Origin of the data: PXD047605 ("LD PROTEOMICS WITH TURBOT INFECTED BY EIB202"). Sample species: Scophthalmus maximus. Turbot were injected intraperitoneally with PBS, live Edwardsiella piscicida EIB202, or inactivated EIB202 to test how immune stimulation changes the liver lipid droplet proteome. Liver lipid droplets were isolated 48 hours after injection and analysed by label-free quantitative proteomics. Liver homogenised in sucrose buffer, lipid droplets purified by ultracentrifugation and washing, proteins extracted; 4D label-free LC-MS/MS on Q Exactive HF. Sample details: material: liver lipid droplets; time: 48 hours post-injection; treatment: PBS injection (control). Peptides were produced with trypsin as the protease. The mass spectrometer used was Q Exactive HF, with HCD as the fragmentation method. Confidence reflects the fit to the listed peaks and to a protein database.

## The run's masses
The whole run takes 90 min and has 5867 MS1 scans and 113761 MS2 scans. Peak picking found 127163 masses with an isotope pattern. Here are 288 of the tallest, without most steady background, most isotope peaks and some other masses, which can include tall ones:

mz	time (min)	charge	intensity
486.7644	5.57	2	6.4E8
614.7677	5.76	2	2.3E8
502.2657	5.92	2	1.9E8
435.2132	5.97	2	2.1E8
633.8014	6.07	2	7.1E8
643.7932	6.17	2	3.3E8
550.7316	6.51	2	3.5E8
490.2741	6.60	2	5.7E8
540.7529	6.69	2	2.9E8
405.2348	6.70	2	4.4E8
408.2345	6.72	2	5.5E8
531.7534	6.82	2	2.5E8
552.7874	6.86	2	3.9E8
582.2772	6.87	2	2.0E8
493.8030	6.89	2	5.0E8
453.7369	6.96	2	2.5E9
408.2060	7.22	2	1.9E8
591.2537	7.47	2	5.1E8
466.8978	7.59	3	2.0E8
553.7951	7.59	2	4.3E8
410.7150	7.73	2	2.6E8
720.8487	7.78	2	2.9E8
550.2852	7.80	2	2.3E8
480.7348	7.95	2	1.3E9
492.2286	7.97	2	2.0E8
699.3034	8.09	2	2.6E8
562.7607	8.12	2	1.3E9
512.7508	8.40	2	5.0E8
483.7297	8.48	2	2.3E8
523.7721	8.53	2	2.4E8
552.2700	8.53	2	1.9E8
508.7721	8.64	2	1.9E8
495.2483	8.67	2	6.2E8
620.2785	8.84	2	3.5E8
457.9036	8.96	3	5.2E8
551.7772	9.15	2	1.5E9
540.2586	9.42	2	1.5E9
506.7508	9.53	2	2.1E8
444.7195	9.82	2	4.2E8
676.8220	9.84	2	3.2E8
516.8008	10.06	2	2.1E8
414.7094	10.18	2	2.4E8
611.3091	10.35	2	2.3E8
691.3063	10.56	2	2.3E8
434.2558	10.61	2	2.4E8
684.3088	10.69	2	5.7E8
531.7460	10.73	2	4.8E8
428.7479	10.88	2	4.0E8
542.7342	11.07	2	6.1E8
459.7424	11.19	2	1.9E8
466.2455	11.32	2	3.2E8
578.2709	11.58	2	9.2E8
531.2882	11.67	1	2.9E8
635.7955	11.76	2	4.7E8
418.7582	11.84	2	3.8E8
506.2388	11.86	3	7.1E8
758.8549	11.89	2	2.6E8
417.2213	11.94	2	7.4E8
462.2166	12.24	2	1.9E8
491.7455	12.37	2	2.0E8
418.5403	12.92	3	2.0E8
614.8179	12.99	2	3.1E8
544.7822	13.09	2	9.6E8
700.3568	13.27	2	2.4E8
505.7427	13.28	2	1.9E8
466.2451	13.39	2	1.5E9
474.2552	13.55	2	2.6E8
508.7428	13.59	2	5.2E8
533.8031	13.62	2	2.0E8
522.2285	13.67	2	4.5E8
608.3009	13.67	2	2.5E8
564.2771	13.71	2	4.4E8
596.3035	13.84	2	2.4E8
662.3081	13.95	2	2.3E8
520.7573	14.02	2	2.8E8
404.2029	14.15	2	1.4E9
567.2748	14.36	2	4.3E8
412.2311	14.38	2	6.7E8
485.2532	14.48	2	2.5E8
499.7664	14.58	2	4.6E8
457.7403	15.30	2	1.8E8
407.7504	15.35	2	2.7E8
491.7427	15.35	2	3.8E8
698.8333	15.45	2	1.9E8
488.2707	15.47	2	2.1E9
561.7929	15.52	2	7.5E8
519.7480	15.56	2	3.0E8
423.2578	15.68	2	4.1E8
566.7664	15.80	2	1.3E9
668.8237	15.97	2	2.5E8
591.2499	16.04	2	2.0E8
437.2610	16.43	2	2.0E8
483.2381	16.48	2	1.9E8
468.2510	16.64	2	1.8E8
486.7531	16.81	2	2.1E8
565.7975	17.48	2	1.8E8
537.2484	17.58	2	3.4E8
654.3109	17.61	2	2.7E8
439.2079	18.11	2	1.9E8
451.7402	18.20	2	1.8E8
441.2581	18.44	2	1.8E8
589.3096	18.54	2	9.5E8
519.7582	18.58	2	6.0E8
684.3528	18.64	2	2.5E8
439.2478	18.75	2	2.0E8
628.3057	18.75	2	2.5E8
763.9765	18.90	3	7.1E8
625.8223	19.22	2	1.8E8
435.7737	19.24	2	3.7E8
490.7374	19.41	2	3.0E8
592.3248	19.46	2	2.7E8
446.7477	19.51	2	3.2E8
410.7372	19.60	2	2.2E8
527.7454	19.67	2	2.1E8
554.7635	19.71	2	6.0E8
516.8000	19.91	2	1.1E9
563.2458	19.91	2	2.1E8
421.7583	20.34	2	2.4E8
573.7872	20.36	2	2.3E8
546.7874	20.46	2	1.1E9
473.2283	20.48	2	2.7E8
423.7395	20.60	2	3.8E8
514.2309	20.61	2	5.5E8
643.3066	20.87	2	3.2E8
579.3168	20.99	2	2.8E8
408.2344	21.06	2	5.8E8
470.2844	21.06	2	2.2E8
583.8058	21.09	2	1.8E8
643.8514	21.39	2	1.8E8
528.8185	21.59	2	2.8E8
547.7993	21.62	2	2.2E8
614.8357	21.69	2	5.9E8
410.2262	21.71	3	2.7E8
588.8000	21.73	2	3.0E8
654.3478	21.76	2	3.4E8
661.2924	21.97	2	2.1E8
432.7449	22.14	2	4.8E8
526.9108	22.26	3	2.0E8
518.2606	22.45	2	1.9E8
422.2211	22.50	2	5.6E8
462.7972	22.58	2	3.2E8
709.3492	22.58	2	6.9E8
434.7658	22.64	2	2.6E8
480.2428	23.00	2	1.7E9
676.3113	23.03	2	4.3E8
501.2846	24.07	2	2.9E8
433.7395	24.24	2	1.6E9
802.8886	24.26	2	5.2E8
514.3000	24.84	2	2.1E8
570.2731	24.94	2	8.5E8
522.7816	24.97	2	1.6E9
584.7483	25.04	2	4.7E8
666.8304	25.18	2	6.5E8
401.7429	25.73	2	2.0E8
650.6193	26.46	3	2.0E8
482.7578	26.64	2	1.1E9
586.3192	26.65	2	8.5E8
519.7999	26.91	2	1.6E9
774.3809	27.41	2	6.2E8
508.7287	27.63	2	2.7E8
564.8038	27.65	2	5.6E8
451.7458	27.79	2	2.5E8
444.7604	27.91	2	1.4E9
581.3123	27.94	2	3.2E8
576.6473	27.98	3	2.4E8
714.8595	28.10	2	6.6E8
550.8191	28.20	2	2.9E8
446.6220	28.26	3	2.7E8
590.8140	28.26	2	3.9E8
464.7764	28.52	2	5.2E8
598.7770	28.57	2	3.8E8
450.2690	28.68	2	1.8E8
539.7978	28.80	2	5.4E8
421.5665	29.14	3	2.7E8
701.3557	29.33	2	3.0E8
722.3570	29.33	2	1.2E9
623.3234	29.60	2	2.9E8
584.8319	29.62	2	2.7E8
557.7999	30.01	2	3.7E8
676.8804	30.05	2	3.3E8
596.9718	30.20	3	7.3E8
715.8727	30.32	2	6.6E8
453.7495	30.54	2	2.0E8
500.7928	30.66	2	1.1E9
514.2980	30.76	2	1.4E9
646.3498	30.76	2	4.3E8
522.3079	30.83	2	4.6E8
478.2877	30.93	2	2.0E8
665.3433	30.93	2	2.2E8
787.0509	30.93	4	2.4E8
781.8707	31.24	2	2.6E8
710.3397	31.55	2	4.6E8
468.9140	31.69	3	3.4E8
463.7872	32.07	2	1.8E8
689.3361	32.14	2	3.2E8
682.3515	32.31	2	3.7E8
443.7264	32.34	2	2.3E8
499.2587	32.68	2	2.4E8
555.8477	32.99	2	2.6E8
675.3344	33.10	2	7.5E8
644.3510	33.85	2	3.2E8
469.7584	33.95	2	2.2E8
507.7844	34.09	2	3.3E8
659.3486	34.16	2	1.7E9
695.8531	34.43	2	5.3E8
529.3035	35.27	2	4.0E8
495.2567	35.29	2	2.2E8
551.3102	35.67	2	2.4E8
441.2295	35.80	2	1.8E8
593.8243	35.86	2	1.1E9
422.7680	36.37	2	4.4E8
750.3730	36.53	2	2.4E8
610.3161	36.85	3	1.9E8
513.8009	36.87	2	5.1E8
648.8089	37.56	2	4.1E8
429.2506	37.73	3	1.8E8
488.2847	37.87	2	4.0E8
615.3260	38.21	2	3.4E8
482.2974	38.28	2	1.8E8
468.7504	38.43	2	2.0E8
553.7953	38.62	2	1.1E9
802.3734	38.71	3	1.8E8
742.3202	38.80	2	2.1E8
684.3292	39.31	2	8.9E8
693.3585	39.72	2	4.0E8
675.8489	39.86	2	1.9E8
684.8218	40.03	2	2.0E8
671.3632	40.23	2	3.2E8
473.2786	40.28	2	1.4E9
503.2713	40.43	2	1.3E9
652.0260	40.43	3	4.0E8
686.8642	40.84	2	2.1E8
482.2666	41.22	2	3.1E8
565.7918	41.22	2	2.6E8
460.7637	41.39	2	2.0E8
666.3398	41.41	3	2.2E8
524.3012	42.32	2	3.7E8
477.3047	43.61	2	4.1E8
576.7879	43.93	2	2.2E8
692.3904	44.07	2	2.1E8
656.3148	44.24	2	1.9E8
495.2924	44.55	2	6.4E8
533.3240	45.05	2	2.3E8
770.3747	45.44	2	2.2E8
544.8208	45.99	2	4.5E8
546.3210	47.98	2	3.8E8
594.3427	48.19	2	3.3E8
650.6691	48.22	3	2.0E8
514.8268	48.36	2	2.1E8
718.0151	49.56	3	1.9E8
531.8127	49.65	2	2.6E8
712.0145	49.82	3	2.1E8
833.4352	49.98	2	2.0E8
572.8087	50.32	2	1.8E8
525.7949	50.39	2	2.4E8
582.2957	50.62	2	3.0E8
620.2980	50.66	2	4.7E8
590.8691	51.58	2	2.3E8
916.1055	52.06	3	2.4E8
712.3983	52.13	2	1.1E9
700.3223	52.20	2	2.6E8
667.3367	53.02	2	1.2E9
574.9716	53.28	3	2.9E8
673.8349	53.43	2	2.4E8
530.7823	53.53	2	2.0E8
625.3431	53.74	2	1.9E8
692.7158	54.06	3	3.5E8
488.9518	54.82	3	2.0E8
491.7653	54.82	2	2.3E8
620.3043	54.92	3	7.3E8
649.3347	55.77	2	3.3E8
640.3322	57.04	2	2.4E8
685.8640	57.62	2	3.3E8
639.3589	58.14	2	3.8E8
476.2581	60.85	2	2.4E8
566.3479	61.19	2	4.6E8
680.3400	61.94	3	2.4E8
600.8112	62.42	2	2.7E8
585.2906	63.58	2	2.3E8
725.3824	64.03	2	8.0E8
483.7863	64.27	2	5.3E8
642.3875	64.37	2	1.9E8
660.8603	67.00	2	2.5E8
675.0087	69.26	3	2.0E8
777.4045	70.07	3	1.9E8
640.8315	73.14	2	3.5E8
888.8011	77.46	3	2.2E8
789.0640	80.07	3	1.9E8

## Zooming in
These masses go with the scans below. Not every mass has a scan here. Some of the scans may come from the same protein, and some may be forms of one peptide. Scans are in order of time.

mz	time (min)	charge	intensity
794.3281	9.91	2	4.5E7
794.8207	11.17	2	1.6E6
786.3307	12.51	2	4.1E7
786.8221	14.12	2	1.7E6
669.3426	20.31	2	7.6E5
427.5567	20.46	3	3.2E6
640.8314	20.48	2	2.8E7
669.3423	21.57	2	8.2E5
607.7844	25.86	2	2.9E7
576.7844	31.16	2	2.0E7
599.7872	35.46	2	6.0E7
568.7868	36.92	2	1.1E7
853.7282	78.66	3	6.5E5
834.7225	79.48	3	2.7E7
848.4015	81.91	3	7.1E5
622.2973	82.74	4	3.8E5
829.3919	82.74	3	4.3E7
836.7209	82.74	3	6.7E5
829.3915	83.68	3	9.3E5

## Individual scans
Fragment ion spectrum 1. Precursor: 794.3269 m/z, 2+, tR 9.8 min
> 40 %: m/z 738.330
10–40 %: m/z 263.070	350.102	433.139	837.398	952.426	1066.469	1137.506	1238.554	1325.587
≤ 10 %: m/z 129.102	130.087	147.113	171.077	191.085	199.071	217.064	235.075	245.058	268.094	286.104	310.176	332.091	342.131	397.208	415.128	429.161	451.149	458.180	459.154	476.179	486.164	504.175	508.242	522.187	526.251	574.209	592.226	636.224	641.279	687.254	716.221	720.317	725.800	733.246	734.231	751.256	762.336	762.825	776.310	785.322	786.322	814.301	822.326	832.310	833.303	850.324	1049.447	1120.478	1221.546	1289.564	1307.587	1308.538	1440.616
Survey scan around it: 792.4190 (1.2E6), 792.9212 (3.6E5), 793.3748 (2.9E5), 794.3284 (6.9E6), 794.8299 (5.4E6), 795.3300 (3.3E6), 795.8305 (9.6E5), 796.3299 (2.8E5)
Putative peptide: M[+15.9949]DSTANDVPDESYK, probability 0.99
Source protein: Protein disulfide-isomerase (pdia4, A0A8D3BK19)
Peaks accounted for:
  147.113 y1
  310.176 y2
  397.208 y3
  526.251 y4
  641.279 y5
  738.330 y6
  837.398 y7
  952.426 y8
  1066.469 y9
  1137.506 y10
  1238.554 y11
  1325.587 y12
  1440.616 y13
  263.070 b2
  350.102 b3
  451.149 b4
  522.187 b5
  636.224 b6
  751.256 b7
  850.324 b8
  129.102 y1-18
  130.087 y1-17
  508.242 y4-18
  720.317 y6-18
  1049.447 y9-17
  1120.478 y10-17
  199.071 b2-64
  245.058 b2-18
  286.104 b3-64
  332.091 b3-18
  433.139 b4-18
  504.175 b5-18
  687.254 b7-64
  733.246 b7-18
  734.231 b7-17
  786.322 b8-64
  832.310 b8-18
  833.303 b8-17
  235.075 a2
  822.326 a8
  785.322 parent-18^2+
  342.131 PDE internal
  429.161 PDES internal
  592.226 PDESY internal

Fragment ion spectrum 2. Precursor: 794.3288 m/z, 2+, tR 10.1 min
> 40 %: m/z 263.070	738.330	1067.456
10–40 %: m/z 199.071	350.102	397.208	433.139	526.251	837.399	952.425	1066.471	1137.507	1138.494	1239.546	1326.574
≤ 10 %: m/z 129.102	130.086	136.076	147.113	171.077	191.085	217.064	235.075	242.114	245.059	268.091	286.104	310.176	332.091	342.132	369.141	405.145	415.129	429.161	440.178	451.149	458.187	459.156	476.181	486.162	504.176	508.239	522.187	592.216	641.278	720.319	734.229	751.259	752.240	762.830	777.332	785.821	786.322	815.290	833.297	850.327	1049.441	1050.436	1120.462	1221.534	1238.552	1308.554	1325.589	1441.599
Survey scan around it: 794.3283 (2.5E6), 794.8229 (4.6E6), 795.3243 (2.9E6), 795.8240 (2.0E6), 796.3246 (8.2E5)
Same precursor as scan 1 and at about the same time. Shared peaks include that scan's y5, y6, y7, y8, y9, y10, y11 and y12.
Putative peptide: M[+15.9949]DSTANDVPDESYK, probability 0.99
Source protein: Protein disulfide-isomerase (pdia4, A0A8D3BK19)
Peaks accounted for:
  147.113 y1
  310.176 y2
  397.208 y3
  526.251 y4
  641.278 y5
  738.330 y6
  837.399 y7
  952.425 y8
  1066.471 y9
  1137.507 y10
  1238.552 y11
  1325.589 y12
  263.070 b2
  350.102 b3
  451.149 b4
  522.187 b5
  751.259 b7
  850.327 b8
  129.102 y1-18
  130.086 y1-17
  508.239 y4-18
  720.319 y6-18
  1049.441 y9-17
  1221.534 y11-17
  1308.554 y12-17
  199.071 b2-64
  245.059 b2-18
  286.104 b3-64
  332.091 b3-18
  433.139 b4-18
  458.187 b5-64
  504.176 b5-18
  734.229 b7-17
  786.322 b8-64
  833.297 b8-17
  235.075 a2
  785.821 parent-17^2+
  342.132 PDE internal
  429.161 PDES internal
  136.076 imm Y
  1050.436 y9-17 iso1

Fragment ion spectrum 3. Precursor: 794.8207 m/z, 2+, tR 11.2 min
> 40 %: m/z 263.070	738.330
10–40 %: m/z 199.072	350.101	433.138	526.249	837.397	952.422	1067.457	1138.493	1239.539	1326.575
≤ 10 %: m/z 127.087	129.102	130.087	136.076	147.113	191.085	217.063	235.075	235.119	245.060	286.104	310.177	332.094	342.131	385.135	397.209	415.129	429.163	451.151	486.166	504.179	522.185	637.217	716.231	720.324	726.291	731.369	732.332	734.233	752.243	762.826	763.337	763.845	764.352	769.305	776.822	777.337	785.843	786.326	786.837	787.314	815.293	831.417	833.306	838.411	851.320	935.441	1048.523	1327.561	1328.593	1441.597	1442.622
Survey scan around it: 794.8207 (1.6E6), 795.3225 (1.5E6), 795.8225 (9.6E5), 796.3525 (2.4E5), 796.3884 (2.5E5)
Against scan 2, the neutral mass is about 0.98 Da heavier. Shared peaks include that scan's b5, y1, y2, y3, y4, y6, y7 and y8. Shifted by that mass: that scan's b7 to 752.243, b8 to 851.320, y9 to 1067.457, y10 to 1138.493, y11 to 1239.539.
Putative peptide: M[+15.9949]DSTAN[+0.9840]DVPDESYK, probability 0.99
Source protein: Protein disulfide-isomerase (pdia4, A0A8D3BK19)
Peaks accounted for:
  147.113 y1
  310.177 y2
  397.209 y3
  526.249 y4
  738.330 y6
  837.397 y7
  952.422 y8
  1067.457 y9
  1138.493 y10
  1239.539 y11
  1326.575 y12
  1441.597 y13
  263.070 b2
  350.101 b3
  451.151 b4
  522.185 b5
  637.217 b6
  752.243 b7
  851.320 b8
  129.102 y1-18
  130.087 y1-17
  720.324 y6-18
  199.072 b2-64
  245.060 b2-18
  286.104 b3-64
  332.094 b3-18
  433.138 b4-18
  504.179 b5-18
  734.233 b7-18
  787.314 b8-64
  833.306 b8-18
  235.075 a2
  762.826 parent-64^2+
  342.131 PDE internal
  429.163 PDES internal
  136.076 imm Y

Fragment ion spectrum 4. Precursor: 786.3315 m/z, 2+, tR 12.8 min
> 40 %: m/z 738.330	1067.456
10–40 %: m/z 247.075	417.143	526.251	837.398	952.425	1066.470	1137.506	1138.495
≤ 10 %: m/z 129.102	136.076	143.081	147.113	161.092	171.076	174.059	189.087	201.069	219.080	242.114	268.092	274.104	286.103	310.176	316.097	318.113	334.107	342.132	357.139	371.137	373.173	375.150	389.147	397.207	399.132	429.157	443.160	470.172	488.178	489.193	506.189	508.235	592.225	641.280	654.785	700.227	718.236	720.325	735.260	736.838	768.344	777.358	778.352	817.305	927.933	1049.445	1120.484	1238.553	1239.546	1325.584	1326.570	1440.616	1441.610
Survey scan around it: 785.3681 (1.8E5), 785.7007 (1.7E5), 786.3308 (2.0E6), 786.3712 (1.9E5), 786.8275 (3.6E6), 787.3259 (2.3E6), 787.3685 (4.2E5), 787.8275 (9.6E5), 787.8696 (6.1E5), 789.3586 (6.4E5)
Against scan 1, the neutral mass is about 15.99 Da lighter. Recurring here: scan 1's y6, y7, y8, y9, y10, y11, y12 and y13. Shifted by that mass: scan 1's b2 to 247.075, b3 to 334.107, b5 to 506.189, b7 to 735.260.
Putative peptide: MDSTANDVPDESYK, probability 0.99
Source protein: Protein disulfide-isomerase (pdia4, A0A8D3BK19)
Peaks accounted for:
  147.113 y1
  310.176 y2
  397.207 y3
  526.251 y4
  641.280 y5
  738.330 y6
  837.398 y7
  952.425 y8
  1066.470 y9
  1137.506 y10
  1238.553 y11
  1325.584 y12
  1440.616 y13
  247.075 b2
  334.107 b3
  506.189 b5
  735.260 b7
  129.102 y1-18
  508.235 y4-18
  720.325 y6-18
  1049.445 y9-17
  1120.484 y10-17
  654.785 y12-17^2+
  316.097 b3-18
  417.143 b4-18
  488.178 b5-18
  718.236 b7-17
  817.305 b8-17
  219.080 a2
  161.092 ST-28 internal
  171.076 ST-18 internal
  189.087 ST internal
  342.132 PDE internal
  375.150 DSTA internal
  592.225 PDESY internal
  136.076 imm Y
  1441.610 y13 iso1

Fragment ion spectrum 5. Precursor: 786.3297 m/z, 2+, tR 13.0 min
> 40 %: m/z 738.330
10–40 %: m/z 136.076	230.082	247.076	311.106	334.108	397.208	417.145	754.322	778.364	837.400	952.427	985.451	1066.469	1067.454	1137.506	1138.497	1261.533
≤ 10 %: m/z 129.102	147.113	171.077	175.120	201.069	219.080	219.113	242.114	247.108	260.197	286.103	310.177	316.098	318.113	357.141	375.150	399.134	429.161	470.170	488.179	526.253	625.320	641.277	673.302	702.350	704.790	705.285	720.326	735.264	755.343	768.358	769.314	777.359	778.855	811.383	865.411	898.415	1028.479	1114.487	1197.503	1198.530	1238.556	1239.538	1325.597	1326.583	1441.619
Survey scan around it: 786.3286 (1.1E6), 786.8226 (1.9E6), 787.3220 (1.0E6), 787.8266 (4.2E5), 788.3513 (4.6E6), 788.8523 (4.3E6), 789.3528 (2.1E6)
Same precursor as scan 4 and at about the same time. Recurring here: that scan's y5, y6, y7, y8, y9, y10, y11 and y12.
Putative peptide: MDSTANDVPDESYK, probability 0.99
Source protein: Protein disulfide-isomerase (pdia4, A0A8D3BK19)
Peaks accounted for:
  147.113 y1
  310.177 y2
  397.208 y3
  526.253 y4
  641.277 y5
  738.330 y6
  837.400 y7
  952.427 y8
  1066.469 y9
  1137.506 y10
  1238.556 y11
  1325.597 y12
  247.076 b2
  334.108 b3
  735.264 b7
  129.102 y1-18
  720.326 y6-18
  316.098 b3-18
  417.145 b4-18
  488.179 b5-18
  219.080 a2
  375.150 DSTA internal
  429.161 PDES internal
  136.076 imm Y

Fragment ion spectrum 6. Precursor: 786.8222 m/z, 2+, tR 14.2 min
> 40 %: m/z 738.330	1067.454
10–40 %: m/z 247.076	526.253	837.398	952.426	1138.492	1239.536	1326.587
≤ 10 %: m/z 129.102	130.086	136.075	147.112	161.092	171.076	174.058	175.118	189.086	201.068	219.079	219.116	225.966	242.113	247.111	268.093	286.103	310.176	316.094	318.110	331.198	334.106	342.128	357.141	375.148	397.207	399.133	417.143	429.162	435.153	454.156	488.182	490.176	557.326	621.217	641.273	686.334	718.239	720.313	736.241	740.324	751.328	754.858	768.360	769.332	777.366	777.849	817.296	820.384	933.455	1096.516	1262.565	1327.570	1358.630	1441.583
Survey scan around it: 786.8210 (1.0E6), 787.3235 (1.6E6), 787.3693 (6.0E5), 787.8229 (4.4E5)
Compared with scan 4, this peptide measures about 0.98 Da heavier. Recurring here: scan 4's y1, y2, y3, y4, y5, y6, y7 and y8. Moved by the same mass: that scan's b7 to 736.241, y9 to 1067.454, y10 to 1138.492, y11 to 1239.536, y12 to 1326.587.
Putative peptide: MDSTAN[+0.9840]DVPDESYK, probability 0.99
Source protein: Protein disulfide-isomerase (pdia4, A0A8D3BK19)
Peaks accounted for:
  147.112 y1
  310.176 y2
  397.207 y3
  526.253 y4
  641.273 y5
  738.330 y6
  837.398 y7
  952.426 y8
  1067.454 y9
  1138.492 y10
  1239.536 y11
  1326.587 y12
  1441.583 y13
  247.076 b2
  334.106 b3
  435.153 b4
  621.217 b6
  736.241 b7
  129.102 y1-18
  130.086 y1-17
  720.313 y6-18
  316.094 b3-18
  417.143 b4-18
  488.182 b5-18
  718.239 b7-18
  817.296 b8-18
  219.079 a2
  161.092 ST-28 internal
  171.076 ST-18 internal
  189.086 ST internal
  342.128 PDE internal
  375.148 DSTA internal
  429.162 PDES internal
  136.075 imm Y

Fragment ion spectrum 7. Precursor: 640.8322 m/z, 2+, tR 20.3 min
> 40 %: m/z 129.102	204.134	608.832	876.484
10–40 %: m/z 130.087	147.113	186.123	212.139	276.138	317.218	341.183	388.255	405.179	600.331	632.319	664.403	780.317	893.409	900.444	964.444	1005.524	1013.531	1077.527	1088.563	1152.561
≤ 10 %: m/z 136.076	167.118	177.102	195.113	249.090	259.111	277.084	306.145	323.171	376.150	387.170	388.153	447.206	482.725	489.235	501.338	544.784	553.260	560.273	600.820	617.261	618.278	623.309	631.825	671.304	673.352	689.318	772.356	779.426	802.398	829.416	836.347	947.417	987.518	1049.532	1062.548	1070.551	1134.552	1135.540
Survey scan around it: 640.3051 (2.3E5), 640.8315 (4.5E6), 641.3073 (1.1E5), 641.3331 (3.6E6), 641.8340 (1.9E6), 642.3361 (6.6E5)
Putative peptide: KM[+15.9949]EPDYLALGK, probability 0.99
Source protein: Protein disulfide-isomerase (pdia4, A0A8D3BK19)
Peaks accounted for:
  147.113 y1
  204.134 y2
  317.218 y3
  388.255 y4
  501.338 y5
  664.403 y6
  779.426 y7
  876.484 y8
  1005.524 y9
  1152.561 y10
  276.138 b2
  405.179 b3
  617.261 b5
  780.317 b6
  893.409 b7
  447.206 b7^2+
  964.444 b8
  482.725 b8^2+
  1077.527 b9
  1134.552 b10
  129.102 y1-18
  130.087 y1-17
  186.123 y2-18
  987.518 y9-18
  1088.563 y10-64
  1135.540 y10-17
  212.139 b2-64
  259.111 b2-17
  341.183 b3-64
  387.170 b3-18
  388.153 b3-17
  553.260 b5-64
  900.444 b8-64
  947.417 b8-17
  1013.531 b9-64
  1070.551 b10-64
  1049.532 a9
  608.832 parent-64^2+
  631.825 parent-18^2+
  632.319 parent-17^2+
  249.090 M[+15.9949]E-28 internal
  277.084 M[+15.9949]E internal
  376.150 PDY internal
  489.235 PDYL internal
  560.273 PDYLA internal
  673.352 PDYLAL internal
  136.076 imm Y

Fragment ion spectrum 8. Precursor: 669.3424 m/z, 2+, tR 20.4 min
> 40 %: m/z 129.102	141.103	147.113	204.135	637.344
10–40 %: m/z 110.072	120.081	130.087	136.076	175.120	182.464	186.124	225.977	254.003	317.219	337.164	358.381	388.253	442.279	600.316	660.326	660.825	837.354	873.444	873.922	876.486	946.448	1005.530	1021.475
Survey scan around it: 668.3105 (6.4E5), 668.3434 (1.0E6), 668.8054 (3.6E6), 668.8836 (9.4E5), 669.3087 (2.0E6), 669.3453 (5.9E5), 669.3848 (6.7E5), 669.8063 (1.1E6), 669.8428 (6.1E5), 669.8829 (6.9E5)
Against scan 7, the neutral mass is about 57.02 Da heavier. Shared peaks include scan 7's y1, y2, y3, y4, y8 and y9. Shifted by that mass: scan 7's b6 to 837.354, b8 to 1021.475.
Putative peptide: [+57.0215]-KM[+15.9949]EPDYLALGK, probability 0.60; alternatively K[+57.0215]M[+15.9949]EPDYLALGK, probability 0.25; alternatively something unlisted, probability 0.15
The peaks do not settle the modification site.
Source protein: Protein disulfide-isomerase (pdia4, A0A8D3BK19)
Peaks accounted for, taking the likeliest candidate:
  147.113 y1
  204.135 y2
  317.219 y3
  388.253 y4
  876.486 y8
  1005.530 y9
  186.124 b1
  837.354 b6
  1021.475 b8
  129.102 y1-18
  130.087 y1-17
  637.344 parent-64^2+
  660.825 parent-17^2+
  136.076 imm Y

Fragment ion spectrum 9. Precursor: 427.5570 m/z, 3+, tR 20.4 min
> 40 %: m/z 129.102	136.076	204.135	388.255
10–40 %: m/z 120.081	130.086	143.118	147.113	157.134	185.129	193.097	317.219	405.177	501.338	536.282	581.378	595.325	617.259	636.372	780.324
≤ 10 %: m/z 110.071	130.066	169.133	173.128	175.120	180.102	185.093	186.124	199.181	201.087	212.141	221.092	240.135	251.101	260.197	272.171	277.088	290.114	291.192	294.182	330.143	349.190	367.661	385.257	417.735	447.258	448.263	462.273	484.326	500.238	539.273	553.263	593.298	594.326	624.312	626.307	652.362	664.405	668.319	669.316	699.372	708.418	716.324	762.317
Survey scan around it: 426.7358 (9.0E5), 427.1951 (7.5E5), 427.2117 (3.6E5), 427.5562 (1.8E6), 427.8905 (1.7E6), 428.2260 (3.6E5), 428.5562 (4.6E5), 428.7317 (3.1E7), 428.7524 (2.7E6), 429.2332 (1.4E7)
The same neutral mass as scan 7, in a different charge state and at about the same time. Recurring here: scan 7's b5, b6, y1, y2, y3, y4, y5 and y6.
Putative peptide: KM[+15.9949]EPDYLALGK, probability 0.99
Source protein: Protein disulfide-isomerase (pdia4, A0A8D3BK19)
Peaks accounted for:
  147.113 y1
  204.135 y2
  317.219 y3
  388.255 y4
  501.338 y5
  664.405 y6
  405.177 b3
  617.259 b5
  780.324 b6
  539.273 b9^2+
  129.102 y1-18
  130.086 y1-17
  186.124 y2-18
  212.141 b2-64
  553.263 b5-64
  716.324 b6-64
  762.317 b6-18
  157.134 LA-28 internal
  185.129 LA internal
  277.088 M[+15.9949]E internal
  136.076 imm Y
Likely interfering peptide: AKPSSIDPVIPR (3+), giving y1 175.120, y2 272.171, y3 385.257, y4 484.326, y5 581.378, b7 699.372

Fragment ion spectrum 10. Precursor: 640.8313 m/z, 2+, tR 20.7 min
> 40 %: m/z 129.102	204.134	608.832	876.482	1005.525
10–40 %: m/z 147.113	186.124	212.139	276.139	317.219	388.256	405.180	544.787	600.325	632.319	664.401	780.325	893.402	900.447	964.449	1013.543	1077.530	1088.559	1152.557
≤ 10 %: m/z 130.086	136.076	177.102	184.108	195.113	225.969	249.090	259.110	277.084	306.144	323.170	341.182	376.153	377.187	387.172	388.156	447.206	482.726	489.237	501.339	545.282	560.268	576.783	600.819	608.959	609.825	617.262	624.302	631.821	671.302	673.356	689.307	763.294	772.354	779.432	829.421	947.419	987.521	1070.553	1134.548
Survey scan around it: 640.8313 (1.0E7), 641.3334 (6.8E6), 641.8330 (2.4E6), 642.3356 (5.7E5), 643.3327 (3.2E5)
The same neutral mass as scan 9, in a different charge state and at about the same time. Shared peaks include that scan's b5, b6, y1, y2, y3, y4, y5 and y6.
Putative peptide: KM[+15.9949]EPDYLALGK, probability 0.99
Source protein: Protein disulfide-isomerase (pdia4, A0A8D3BK19)
Peaks accounted for:
  147.113 y1
  204.134 y2
  317.219 y3
  388.256 y4
  501.339 y5
  664.401 y6
  779.432 y7
  876.482 y8
  1005.525 y9
  1152.557 y10
  576.783 y10^2+
  276.139 b2
  405.180 b3
  617.262 b5
  780.325 b6
  893.402 b7
  447.206 b7^2+
  964.449 b8
  482.726 b8^2+
  1077.530 b9
  1134.548 b10
  129.102 y1-18
  130.086 y1-17
  186.124 y2-18
  987.521 y9-18
  1088.559 y10-64
  544.787 y10-64^2+
  212.139 b2-64
  259.110 b2-17
  341.182 b3-64
  387.172 b3-18
  388.156 b3-17
  763.294 b6-17
  900.447 b8-64
  947.419 b8-17
  1070.553 b10-64
  377.187 a3
  608.832 parent-64^2+
  631.821 parent-18^2+
  632.319 parent-17^2+
  249.090 M[+15.9949]E-28 internal
  277.084 M[+15.9949]E internal
  376.153 PDY internal
  489.237 PDYL internal
  560.268 PDYLA internal
  673.356 PDYLAL internal
  136.076 imm Y

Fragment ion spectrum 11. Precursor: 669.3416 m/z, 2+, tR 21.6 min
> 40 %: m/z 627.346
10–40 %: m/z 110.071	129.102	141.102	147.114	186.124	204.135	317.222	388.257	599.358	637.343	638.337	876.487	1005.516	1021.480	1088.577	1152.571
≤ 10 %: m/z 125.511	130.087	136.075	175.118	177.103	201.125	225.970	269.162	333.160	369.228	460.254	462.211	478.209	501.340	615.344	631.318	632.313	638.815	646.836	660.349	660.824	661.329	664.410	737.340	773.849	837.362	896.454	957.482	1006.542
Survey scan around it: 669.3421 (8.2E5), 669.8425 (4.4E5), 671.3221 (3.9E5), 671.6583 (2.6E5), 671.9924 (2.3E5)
Compared with scan 7, the neutral mass is about 57.02 Da heavier. Shared peaks include scan 7's y2, y3, y4, y5, y6, y8, y9 and y10. Shifted by that mass: scan 7's b2 to 333.160, b8 to 1021.480.
Putative peptide: [+57.0215]-KM[+15.9949]EPDYLALGK, probability 0.75; alternatively K[+57.0215]M[+15.9949]EPDYLALGK, probability 0.15
The peaks do not settle the modification site.
Source protein: Protein disulfide-isomerase (pdia4, A0A8D3BK19)
Peaks accounted for, taking the likeliest candidate:
  147.114 y1
  204.135 y2
  317.222 y3
  388.257 y4
  501.340 y5
  664.410 y6
  876.487 y8
  1005.516 y9
  1152.571 y10
  186.124 b1
  333.160 b2
  462.211 b3
  837.362 b6
  1021.480 b8
  129.102 y1-18
  130.087 y1-17
  269.162 b2-64
  637.343 parent-64^2+
  660.349 parent-18^2+
  660.824 parent-17^2+
  136.075 imm Y

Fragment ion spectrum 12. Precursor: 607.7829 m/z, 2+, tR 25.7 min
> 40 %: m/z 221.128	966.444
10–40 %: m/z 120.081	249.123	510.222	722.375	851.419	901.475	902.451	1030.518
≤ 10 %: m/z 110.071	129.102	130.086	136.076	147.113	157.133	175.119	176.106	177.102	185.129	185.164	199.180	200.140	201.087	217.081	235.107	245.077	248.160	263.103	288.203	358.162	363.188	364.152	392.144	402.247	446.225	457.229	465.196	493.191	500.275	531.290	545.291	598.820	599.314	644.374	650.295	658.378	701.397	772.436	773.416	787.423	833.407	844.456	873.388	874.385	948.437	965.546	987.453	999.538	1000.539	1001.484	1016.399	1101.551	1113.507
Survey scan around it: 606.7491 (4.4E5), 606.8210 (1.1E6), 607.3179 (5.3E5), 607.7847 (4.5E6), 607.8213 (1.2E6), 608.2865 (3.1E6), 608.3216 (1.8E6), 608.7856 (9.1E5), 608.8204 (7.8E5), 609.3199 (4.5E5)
Putative peptide: TFDEIVM[+15.9949]DTK, probability 0.99
Source protein: Protein disulfide-isomerase (pdia4, A0A8D3BK19)
Peaks accounted for:
  147.113 y1
  248.160 y2
  363.188 y3
  510.222 y4
  722.375 y6
  851.419 y7
  966.444 y8
  1113.507 y9
  249.123 b2
  364.152 b3
  493.191 b4
  129.102 y1-18
  130.086 y1-17
  446.225 y4-64
  545.291 y5-64
  658.378 y6-64
  787.423 y7-64
  833.407 y7-18
  902.451 y8-64
  948.437 y8-18
  221.128 a2
  465.196 a4
  217.081 DT internal
  235.107 FD-28 internal
  245.077 DE internal
  263.103 FD internal
  358.162 DEI internal
  392.144 FDE internal
  457.229 DEIV internal
  120.081 imm F

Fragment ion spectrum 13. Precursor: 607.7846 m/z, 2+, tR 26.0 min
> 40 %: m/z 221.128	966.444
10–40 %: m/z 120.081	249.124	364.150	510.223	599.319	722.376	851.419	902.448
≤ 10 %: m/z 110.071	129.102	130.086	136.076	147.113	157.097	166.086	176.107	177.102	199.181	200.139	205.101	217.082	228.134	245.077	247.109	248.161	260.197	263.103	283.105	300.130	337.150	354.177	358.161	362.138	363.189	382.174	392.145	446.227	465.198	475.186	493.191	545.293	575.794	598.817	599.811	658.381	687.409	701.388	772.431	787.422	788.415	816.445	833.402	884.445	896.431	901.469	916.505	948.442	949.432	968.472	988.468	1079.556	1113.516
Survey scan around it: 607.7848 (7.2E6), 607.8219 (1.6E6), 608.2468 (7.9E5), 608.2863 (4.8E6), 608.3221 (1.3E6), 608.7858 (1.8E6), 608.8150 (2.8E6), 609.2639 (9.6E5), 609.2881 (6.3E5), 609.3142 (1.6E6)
Same precursor as scan 12 and at about the same time. Shared peaks include scan 12's y1, y2, y3, y4, y6, y7, y8 and y9.
Putative peptide: TFDEIVM[+15.9949]DTK, probability 0.99
Source protein: Protein disulfide-isomerase (pdia4, A0A8D3BK19)
Peaks accounted for:
  147.113 y1
  248.161 y2
  363.189 y3
  510.223 y4
  722.376 y6
  851.419 y7
  966.444 y8
  1113.516 y9
  249.124 b2
  364.150 b3
  493.191 b4
  129.102 y1-18
  130.086 y1-17
  446.227 y4-64
  545.293 y5-64
  658.381 y6-64
  787.422 y7-64
  833.402 y7-18
  902.448 y8-64
  948.442 y8-18
  475.186 b4-18
  221.128 a2
  465.198 a4
  217.082 DT internal
  245.077 DE internal
  247.109 VM[+15.9949] internal
  263.103 FD internal
  358.161 DEI internal
  362.138 VM[+15.9949]D internal
  392.145 FDE internal
  120.081 imm F

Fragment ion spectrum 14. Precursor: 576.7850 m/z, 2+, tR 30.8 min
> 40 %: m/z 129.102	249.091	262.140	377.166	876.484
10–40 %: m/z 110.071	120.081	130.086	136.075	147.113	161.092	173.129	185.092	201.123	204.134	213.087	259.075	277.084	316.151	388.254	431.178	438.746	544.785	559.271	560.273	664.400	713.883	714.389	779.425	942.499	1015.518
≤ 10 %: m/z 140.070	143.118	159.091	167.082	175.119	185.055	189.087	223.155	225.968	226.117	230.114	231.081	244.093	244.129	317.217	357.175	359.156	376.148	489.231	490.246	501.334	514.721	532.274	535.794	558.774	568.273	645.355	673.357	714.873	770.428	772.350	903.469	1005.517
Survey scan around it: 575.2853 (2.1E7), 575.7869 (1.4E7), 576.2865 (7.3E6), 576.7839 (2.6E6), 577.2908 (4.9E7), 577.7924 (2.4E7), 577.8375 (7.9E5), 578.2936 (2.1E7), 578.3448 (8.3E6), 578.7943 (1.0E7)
Compared with scan 10, this peptide measures about 128.09 Da lighter. Shared peaks include scan 10's y2, y3, y4, y5, y6, y7, y8 and y9. Shifted by that mass: scan 10's b3 to 277.084 (b2 here).
Putative peptide: M[+15.9949]EPDYLALGK, probability 0.99
Source protein: Protein disulfide-isomerase (pdia4, A0A8D3BK19)
Peaks accounted for:
  147.113 y1
  204.134 y2
  317.217 y3
  388.254 y4
  501.334 y5
  664.400 y6
  779.425 y7
  876.484 y8
  438.746 y8^2+
  1005.517 y9
  277.084 b2
  129.102 y1-18
  130.086 y1-17
  213.087 b2-64
  259.075 b2-18
  772.350 b7-64
  249.091 a2
  544.785 parent-64^2+
  568.273 parent-17^2+
  376.148 PDY internal
  489.231 PDYL internal
  560.273 PDYLA internal
  673.357 PDYLAL internal
  136.075 imm Y

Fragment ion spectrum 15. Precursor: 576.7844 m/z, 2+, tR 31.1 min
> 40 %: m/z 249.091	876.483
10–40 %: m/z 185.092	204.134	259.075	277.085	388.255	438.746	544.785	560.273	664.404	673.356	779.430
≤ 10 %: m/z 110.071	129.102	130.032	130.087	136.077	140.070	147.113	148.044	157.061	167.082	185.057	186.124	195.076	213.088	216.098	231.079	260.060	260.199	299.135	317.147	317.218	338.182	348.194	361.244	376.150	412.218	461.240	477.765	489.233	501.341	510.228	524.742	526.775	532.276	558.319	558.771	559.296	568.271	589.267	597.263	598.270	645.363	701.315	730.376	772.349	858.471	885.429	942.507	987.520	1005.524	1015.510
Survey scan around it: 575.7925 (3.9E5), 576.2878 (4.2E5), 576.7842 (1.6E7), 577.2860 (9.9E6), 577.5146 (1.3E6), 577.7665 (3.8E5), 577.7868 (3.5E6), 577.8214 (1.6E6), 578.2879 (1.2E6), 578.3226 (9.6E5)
Same precursor as scan 14 and at about the same time. Recurring here: that scan's y3, y4, y5, y6, y7, y8, y8^2+ and y9.
Putative peptide: M[+15.9949]EPDYLALGK, probability 0.99
Source protein: Protein disulfide-isomerase (pdia4, A0A8D3BK19)
Peaks accounted for:
  147.113 y1
  204.134 y2
  317.218 y3
  388.255 y4
  501.341 y5
  664.404 y6
  779.430 y7
  876.483 y8
  438.746 y8^2+
  1005.524 y9
  277.085 b2
  129.102 y1-18
  130.087 y1-17
  186.124 y2-18
  858.471 y8-18
  987.520 y9-18
  213.088 b2-64
  259.075 b2-18
  701.315 b6-64
  772.349 b7-64
  249.091 a2
  544.785 parent-64^2+
  568.271 parent-17^2+
  348.194 YLA internal
  376.150 PDY internal
  489.233 PDYL internal
  560.273 PDYLA internal
  673.356 PDYLAL internal
  136.077 imm Y

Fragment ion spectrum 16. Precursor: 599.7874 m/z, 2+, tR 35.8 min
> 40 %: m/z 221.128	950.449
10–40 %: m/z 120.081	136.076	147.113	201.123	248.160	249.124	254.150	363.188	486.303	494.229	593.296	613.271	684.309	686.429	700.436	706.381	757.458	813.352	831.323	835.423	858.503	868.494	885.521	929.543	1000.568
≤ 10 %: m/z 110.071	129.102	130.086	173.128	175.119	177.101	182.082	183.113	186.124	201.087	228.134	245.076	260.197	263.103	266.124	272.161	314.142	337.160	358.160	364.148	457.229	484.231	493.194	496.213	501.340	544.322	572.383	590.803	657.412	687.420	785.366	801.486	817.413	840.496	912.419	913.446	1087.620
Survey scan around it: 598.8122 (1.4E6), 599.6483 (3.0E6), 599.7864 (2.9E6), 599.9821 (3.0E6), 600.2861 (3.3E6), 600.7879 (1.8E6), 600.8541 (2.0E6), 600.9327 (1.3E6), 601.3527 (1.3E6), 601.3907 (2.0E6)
Relative to scan 12, the neutral mass is about 15.99 Da lighter. The peaks in common include scan 12's b2, b3, b4, y1, y2 and y3. Moved by the same mass: that scan's y4 to 494.229, y6 to 706.381, y7 to 835.423, y8 to 950.449.
Putative peptide: TFDEIVMDTK, probability 0.99
Source protein: Protein disulfide-isomerase (pdia4, A0A8D3BK19)
Peaks accounted for:
  147.113 y1
  248.160 y2
  363.188 y3
  494.229 y4
  593.296 y5
  706.381 y6
  835.423 y7
  950.449 y8
  249.124 b2
  364.148 b3
  493.194 b4
  129.102 y1-18
  130.086 y1-17
  817.413 y7-18
  221.128 a2
  245.076 DE internal
  263.103 FD internal
  358.160 DEI internal
  457.229 DEIV internal
  120.081 imm F

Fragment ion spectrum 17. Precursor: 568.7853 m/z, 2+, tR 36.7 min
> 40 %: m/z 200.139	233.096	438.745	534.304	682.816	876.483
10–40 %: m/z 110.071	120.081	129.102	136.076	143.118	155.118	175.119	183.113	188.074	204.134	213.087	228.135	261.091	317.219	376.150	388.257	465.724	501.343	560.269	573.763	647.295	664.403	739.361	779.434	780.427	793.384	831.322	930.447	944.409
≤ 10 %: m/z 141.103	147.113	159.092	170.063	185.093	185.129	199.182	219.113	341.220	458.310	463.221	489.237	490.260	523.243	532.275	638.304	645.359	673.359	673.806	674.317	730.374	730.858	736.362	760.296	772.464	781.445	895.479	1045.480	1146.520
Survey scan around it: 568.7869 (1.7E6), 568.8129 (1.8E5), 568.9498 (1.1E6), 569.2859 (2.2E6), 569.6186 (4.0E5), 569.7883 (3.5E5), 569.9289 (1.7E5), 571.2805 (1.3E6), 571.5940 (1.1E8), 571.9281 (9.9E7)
Compared with scan 15, this peptide measures about 16.00 Da lighter. Shared peaks include scan 15's y2, y3, y4, y5, y6, y7, y8 and y8^2+. Shifted by that mass: that scan's b2 to 261.091.
Putative peptide: MEPDYLALGK, probability 0.99
Source protein: Protein disulfide-isomerase (pdia4, A0A8D3BK19)
Peaks accounted for:
  147.113 y1
  204.134 y2
  317.219 y3
  388.257 y4
  501.343 y5
  664.403 y6
  779.434 y7
  876.483 y8
  438.745 y8^2+
  261.091 b2
  129.102 y1-18
  233.096 a2
  560.269 parent-17^2+
  376.150 PDY internal
  463.221 DYLA internal
  489.237 PDYL internal
  673.359 PDYLAL internal
  136.076 imm Y

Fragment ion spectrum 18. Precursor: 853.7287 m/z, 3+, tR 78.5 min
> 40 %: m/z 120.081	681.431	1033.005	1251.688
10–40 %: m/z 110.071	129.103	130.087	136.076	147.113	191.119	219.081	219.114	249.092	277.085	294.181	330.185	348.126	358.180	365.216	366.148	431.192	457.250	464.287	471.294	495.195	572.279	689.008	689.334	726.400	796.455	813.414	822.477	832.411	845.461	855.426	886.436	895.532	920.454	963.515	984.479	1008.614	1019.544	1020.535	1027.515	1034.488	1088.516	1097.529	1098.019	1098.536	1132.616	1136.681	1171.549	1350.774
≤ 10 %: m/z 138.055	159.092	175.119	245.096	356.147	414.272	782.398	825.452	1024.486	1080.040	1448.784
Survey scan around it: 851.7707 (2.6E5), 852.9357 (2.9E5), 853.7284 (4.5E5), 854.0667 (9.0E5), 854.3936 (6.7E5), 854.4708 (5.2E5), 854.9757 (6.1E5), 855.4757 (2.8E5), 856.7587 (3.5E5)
Putative peptide: FAM[+15.9949]EPEEFDSEVLH[+57.0215]DFVVAFK, probability 0.90
Source protein: Protein disulfide-isomerase (pdia4, A0A8D3BK19)
Peaks accounted for:
  147.113 y1
  294.181 y2
  365.216 y3
  464.287 y4
  825.452 y7
  1019.544 y8
  1132.616 y9
  855.426 y14^2+
  984.479 y16^2+
  1033.005 y17^2+
  1097.529 y18^2+
  219.114 b2
  366.148 b3
  495.195 b4
  129.103 y1-18
  130.087 y1-17
  1024.486 y17-17^2+
  1088.516 y18-18^2+
  431.192 b4-64
  191.119 a2
  356.147 EPE internal
  110.071 imm H
  120.081 imm F

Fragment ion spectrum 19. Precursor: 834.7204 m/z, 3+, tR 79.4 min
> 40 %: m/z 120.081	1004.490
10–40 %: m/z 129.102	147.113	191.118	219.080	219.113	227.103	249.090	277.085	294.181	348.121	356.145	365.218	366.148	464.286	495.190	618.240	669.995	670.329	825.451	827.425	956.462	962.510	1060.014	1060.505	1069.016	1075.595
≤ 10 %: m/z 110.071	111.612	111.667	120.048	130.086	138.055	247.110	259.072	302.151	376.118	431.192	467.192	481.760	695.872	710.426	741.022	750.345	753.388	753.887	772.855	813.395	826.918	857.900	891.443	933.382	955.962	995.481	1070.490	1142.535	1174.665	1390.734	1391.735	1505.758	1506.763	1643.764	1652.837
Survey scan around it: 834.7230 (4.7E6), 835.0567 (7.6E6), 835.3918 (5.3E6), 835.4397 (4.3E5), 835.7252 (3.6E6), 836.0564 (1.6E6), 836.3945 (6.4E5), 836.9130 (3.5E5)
Compared with scan 18, this peptide measures about 57.02 Da lighter. Shared peaks include that scan's b2, b3, b4, y1, y2, y3, y4 and y7. Shifted by that mass, divided by the ion's charge: that scan's y8 to 962.510, y9 to 1075.595, y14^2+ to 826.918, y16^2+ to 955.962, y17^2+ to 1004.490.
Putative peptide: FAM[+15.9949]EPEEFDSEVLHDFVVAFK, probability 0.99
Source protein: Protein disulfide-isomerase (pdia4, A0A8D3BK19)
Peaks accounted for:
  147.113 y1
  294.181 y2
  365.218 y3
  464.286 y4
  710.426 y6
  825.451 y7
  962.510 y8
  481.760 y8^2+
  1075.595 y9
  1174.665 y10
  1390.734 y12
  695.872 y12^2+
  1505.758 y13
  753.388 y13^2+
  1652.837 y14
  826.918 y14^2+
  891.443 y15^2+
  955.962 y16^2+
  1004.490 y17^2+
  1069.016 y18^2+
  1142.535 y19^2+
  219.113 b2
  366.148 b3
  495.190 b4
  129.102 y1-18
  130.086 y1-17
  995.481 y17-18^2+
  1060.014 y18-18^2+
  1060.505 y18-17^2+
  302.151 b3-64
  431.192 b4-64
  191.118 a2
  813.395 parent-64^3+
  219.080 AM[+15.9949] internal
  227.103 EP internal
  249.090 M[+15.9949]E-28 internal
  277.085 M[+15.9949]E internal
  348.121 AM[+15.9949]E internal
  356.145 EPE internal
  618.240 PEEFD internal
  110.071 imm H
  120.081 imm F
  753.887 y13^2+ iso1
  827.425 y14^2+ iso1
  956.462 y16^2+ iso1
  1391.735 y12 iso1
  1506.763 y13 iso1

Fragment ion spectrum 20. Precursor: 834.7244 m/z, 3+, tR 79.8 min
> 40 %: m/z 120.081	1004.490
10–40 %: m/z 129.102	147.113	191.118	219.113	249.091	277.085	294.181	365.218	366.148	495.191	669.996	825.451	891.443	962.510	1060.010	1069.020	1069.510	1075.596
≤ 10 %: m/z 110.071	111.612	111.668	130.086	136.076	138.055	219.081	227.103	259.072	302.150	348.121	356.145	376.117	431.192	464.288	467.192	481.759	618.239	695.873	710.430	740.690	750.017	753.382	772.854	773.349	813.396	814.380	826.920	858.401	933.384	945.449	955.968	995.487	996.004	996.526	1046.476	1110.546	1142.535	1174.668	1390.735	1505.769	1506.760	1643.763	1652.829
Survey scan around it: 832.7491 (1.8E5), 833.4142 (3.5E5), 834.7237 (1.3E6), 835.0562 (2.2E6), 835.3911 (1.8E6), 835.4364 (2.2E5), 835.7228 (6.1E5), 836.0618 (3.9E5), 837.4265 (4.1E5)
The same precursor as scan 19 and at about the same time. Recurring here: scan 19's y13^2+, y14, y14^2+, y15^2+, y16^2+, y17^2+, y18^2+ and y19^2+.
Putative peptide: FAM[+15.9949]EPEEFDSEVLHDFVVAFK, probability 0.99
Source protein: Protein disulfide-isomerase (pdia4, A0A8D3BK19)
Peaks accounted for:
  147.113 y1
  294.181 y2
  365.218 y3
  464.288 y4
  710.430 y6
  825.451 y7
  962.510 y8
  481.759 y8^2+
  1075.596 y9
  1174.668 y10
  1390.735 y12
  695.873 y12^2+
  1505.769 y13
  753.382 y13^2+
  1652.829 y14
  826.920 y14^2+
  891.443 y15^2+
  955.968 y16^2+
  1004.490 y17^2+
  1069.020 y18^2+
  1142.535 y19^2+
  219.113 b2
  366.148 b3
  495.191 b4
  129.102 y1-18
  130.086 y1-17
  995.487 y17-18^2+
  1060.010 y18-18^2+
  302.150 b3-64
  431.192 b4-64
  191.118 a2
  813.396 parent-64^3+
  219.081 AM[+15.9949] internal
  227.103 EP internal
  249.091 M[+15.9949]E-28 internal
  277.085 M[+15.9949]E internal
  348.121 AM[+15.9949]E internal
  356.145 EPE internal
  618.239 PEEFD internal
  110.071 imm H
  120.081 imm F
  1506.760 y13 iso1

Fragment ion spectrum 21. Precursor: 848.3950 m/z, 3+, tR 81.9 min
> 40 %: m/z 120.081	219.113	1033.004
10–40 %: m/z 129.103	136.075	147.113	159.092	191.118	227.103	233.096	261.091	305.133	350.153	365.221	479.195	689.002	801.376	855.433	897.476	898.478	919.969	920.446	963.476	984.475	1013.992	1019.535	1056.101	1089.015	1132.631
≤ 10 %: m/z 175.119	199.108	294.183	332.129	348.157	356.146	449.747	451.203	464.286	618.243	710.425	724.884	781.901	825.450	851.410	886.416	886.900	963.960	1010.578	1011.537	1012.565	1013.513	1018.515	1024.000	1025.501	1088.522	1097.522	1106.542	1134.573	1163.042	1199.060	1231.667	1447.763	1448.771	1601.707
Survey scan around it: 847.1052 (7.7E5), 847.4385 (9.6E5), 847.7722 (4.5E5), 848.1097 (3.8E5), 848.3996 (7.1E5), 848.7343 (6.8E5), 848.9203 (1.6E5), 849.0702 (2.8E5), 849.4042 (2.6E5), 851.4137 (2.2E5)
Against scan 18, this peptide measures about 16.00 Da lighter. Shared peaks include scan 18's y4, y7, y8, y9, y14^2+, y16^2+, y17^2+ and y18^2+. Shifted by that mass: that scan's b3 to 350.153, b4 to 479.195.
Putative peptide: FAMEPEEFDSEVLH[+57.0215]DFVVAFK, probability 0.90
Source protein: Protein disulfide-isomerase (pdia4, A0A8D3BK19)
Peaks accounted for:
  147.113 y1
  294.183 y2
  365.221 y3
  464.286 y4
  710.425 y6
  825.450 y7
  1019.535 y8
  1132.631 y9
  1231.667 y10
  1447.763 y12
  781.901 y13^2+
  855.433 y14^2+
  919.969 y15^2+
  984.475 y16^2+
  1033.004 y17^2+
  1097.522 y18^2+
  1163.042 y19^2+
  219.113 b2
  350.153 b3
  479.195 b4
  1199.060 b20^2+
  129.103 y1-18
  1024.000 y17-18^2+
  1088.522 y18-18^2+
  1089.015 y18-17^2+
  191.118 a2
  451.203 a4
  199.108 EP-28 internal
  227.103 EP internal
  233.096 ME-28 internal
  261.091 ME internal
  332.129 AME internal
  356.146 EPE internal
  618.243 PEEFD internal
  120.081 imm F
  1448.771 y12 iso1

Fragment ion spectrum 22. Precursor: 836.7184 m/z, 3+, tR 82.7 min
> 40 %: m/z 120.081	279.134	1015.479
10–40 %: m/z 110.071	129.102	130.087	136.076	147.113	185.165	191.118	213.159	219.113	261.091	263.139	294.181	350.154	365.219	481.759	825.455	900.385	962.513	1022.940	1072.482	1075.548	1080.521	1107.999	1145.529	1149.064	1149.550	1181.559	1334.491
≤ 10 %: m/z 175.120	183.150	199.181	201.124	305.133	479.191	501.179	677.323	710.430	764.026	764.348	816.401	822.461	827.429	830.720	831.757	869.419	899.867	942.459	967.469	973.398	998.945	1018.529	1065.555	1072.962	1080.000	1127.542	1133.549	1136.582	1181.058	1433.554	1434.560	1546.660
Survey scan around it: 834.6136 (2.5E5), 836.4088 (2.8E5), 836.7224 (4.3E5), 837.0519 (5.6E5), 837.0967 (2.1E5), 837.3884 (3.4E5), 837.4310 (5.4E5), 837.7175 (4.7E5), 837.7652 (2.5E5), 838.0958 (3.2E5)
Relative to scan 21, the neutral mass is about 35.03 Da lighter. The peaks in common include that scan's b2, b3, b4, y1, y2, y3, y6 and y7. Shifted by that mass, divided by the ion's charge: scan 21's y17^2+ to 1015.479, y18^2+ to 1080.000, y19^2+ to 1145.529.
Putative peptide: FAMEPEEFDSEVLHDFVVAFK + a sodium ion in place of a proton (+21.982 Da) (site open), probability 0.90
Source protein: Protein disulfide-isomerase (pdia4, A0A8D3BK19)
Peaks accounted for:
  147.113 y1
  294.181 y2
  365.219 y3
  710.430 y6
  825.455 y7
  962.513 y8
  481.759 y8^2+
  1015.479 y17^2+
  1080.000 y18^2+
  1145.529 y19^2+
  1181.058 y20^2+
  219.113 b2
  350.154 b3
  479.191 b4
  1334.491 b11
  1433.554 b12
  1546.660 b13
  899.867 b15^2+
  973.398 b16^2+
  1022.940 b17^2+
  1072.482 b18^2+
  1107.999 b19^2+
  129.102 y1-18
  130.087 y1-17
  191.118 a2
  830.720 parent-18^3+
  185.165 VL-28 internal
  213.159 VL internal
  261.091 ME internal
  110.071 imm H
  120.081 imm F
  1181.559 y20^2+ iso1
  1434.560 b12 iso1

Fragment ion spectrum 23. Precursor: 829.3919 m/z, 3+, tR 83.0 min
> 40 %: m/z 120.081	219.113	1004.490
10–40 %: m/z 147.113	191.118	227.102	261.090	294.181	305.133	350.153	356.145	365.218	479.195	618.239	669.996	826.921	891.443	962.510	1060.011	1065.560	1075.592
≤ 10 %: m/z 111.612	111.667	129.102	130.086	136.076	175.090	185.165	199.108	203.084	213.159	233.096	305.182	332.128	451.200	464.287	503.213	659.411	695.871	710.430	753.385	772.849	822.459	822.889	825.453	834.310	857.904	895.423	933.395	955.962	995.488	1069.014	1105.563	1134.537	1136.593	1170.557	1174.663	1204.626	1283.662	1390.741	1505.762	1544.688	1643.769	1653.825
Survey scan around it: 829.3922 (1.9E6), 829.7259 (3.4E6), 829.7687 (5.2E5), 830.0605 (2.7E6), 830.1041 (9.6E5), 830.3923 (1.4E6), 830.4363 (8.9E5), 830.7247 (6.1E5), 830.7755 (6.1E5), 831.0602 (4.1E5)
Relative to scan 21, this peptide measures about 57.01 Da lighter. Recurring here: scan 21's b3, b4, y1, y2, y3, y4, y6 and y7. Shifted by that mass, divided by the ion's charge: scan 21's y8 to 962.510, y10 to 1174.663, y12 to 1390.741, y13^2+ to 753.385, y14^2+ to 826.921.
Putative peptide: FAMEPEEFDSEVLHDFVVAFK, probability 0.99
Source protein: Protein disulfide-isomerase (pdia4, A0A8D3BK19)
Peaks accounted for:
  147.113 y1
  294.181 y2
  365.218 y3
  464.287 y4
  710.430 y6
  825.453 y7
  962.510 y8
  1075.592 y9
  1174.663 y10
  1390.741 y12
  695.871 y12^2+
  1505.762 y13
  753.385 y13^2+
  826.921 y14^2+
  891.443 y15^2+
  955.962 y16^2+
  1004.490 y17^2+
  1069.014 y18^2+
  1134.537 y19^2+
  219.113 b2
  350.153 b3
  479.195 b4
  129.102 y1-18
  130.086 y1-17
  995.488 y17-18^2+
  1060.011 y18-18^2+
  191.118 a2
  451.200 a4
  175.090 AM-28 internal
  199.108 EP-28 internal
  203.084 AM internal
  227.102 EP internal
  233.096 ME-28 internal
  261.090 ME internal
  332.128 AME internal
  356.145 EPE internal
  503.213 PEEF internal
  618.239 PEEFD internal
  120.081 imm F
Likely interfering peptide: VLFDTTM[+15.9949]APLVFADQYLQLSAK (3+), giving b2 213.159, y3 305.182, y6 659.411, b8 895.423, y9 1065.560, b10 1105.563, y10 1136.593, b11 1204.626, y11 1283.662

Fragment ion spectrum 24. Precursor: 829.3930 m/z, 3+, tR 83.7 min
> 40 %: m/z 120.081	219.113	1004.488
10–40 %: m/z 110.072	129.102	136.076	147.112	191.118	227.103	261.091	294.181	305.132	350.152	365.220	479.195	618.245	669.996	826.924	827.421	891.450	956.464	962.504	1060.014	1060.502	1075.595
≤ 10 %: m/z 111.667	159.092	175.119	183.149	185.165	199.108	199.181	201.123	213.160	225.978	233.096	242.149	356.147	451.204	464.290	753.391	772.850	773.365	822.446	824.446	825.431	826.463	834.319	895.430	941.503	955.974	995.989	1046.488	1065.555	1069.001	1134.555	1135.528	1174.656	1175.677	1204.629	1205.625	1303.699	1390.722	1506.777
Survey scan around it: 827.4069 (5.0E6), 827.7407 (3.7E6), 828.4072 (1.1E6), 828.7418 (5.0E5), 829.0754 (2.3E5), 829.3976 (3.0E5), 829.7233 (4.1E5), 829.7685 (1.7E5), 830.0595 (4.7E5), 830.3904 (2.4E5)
The same precursor as scan 23. Recurring here: that scan's y10, y12, y13^2+, y14^2+, y15^2+, y16^2+, y17^2+ and y18^2+.
Putative peptide: FAMEPEEFDSEVLHDFVVAFK, probability 0.99
Source protein: Protein disulfide-isomerase (pdia4, A0A8D3BK19)
Peaks accounted for:
  147.112 y1
  294.181 y2
  365.220 y3
  464.290 y4
  962.504 y8
  1075.595 y9
  1174.656 y10
  1303.699 y11
  1390.722 y12
  753.391 y13^2+
  826.924 y14^2+
  891.450 y15^2+
  955.974 y16^2+
  1004.488 y17^2+
  1069.001 y18^2+
  219.113 b2
  350.152 b3
  479.195 b4
  834.319 b7
  129.102 y1-18
  995.989 y17-17^2+
  1060.014 y18-18^2+
  1060.502 y18-17^2+
  191.118 a2
  185.165 VL-28 internal
  199.108 EP-28 internal
  213.160 VL internal
  227.103 EP internal
  233.096 ME-28 internal
  261.091 ME internal
  356.147 EPE internal
  110.072 imm H
  120.081 imm F
  827.421 y14^2+ iso1

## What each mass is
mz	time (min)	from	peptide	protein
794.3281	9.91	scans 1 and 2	M[+15.9949]DSTANDVPDESYK	pdia4
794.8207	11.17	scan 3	M[+15.9949]DSTAN[+0.9840]DVPDESYK	pdia4
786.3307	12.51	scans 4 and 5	MDSTANDVPDESYK	pdia4
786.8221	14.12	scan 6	MDSTAN[+0.9840]DVPDESYK	pdia4
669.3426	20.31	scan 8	[+57.0215]-KM[+15.9949]EPDYLALGK (site uncertain)	pdia4
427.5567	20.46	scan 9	KM[+15.9949]EPDYLALGK	pdia4
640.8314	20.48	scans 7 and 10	KM[+15.9949]EPDYLALGK	pdia4
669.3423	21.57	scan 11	[+57.0215]-KM[+15.9949]EPDYLALGK (site uncertain)	pdia4
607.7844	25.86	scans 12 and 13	TFDEIVM[+15.9949]DTK	pdia4
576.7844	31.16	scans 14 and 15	M[+15.9949]EPDYLALGK	pdia4
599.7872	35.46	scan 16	TFDEIVMDTK	pdia4
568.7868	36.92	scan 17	MEPDYLALGK	pdia4
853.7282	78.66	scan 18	FAM[+15.9949]EPEEFDSEVLH[+57.0215]DFVVAFK	pdia4
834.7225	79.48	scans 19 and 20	FAM[+15.9949]EPEEFDSEVLHDFVVAFK	pdia4
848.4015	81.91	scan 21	FAMEPEEFDSEVLH[+57.0215]DFVVAFK	pdia4
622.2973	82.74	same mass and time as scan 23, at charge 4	FAMEPEEFDSEVLHDFVVAFK	pdia4
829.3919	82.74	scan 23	FAMEPEEFDSEVLHDFVVAFK	pdia4
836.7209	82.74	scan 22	FAMEPEEFDSEVLHDFVVAFK plus a sodium ion in place of a proton (+21.982 Da), site not determined	pdia4
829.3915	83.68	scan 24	FAMEPEEFDSEVLHDFVVAFK	pdia4

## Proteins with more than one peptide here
- Scans 1, 2, 3, 4, 5, 6, 7, 8, 9, 10, 11, 12, 13, 14, 15, 16, 17, 18, 19, 20, 21, 22, 23 and 24: 5 peptides of Protein disulfide-isomerase (pdia4, A0A8D3BK19). These scans cover residues 541-561, 589-598, 615-625 and 638-651 of its 700 residues.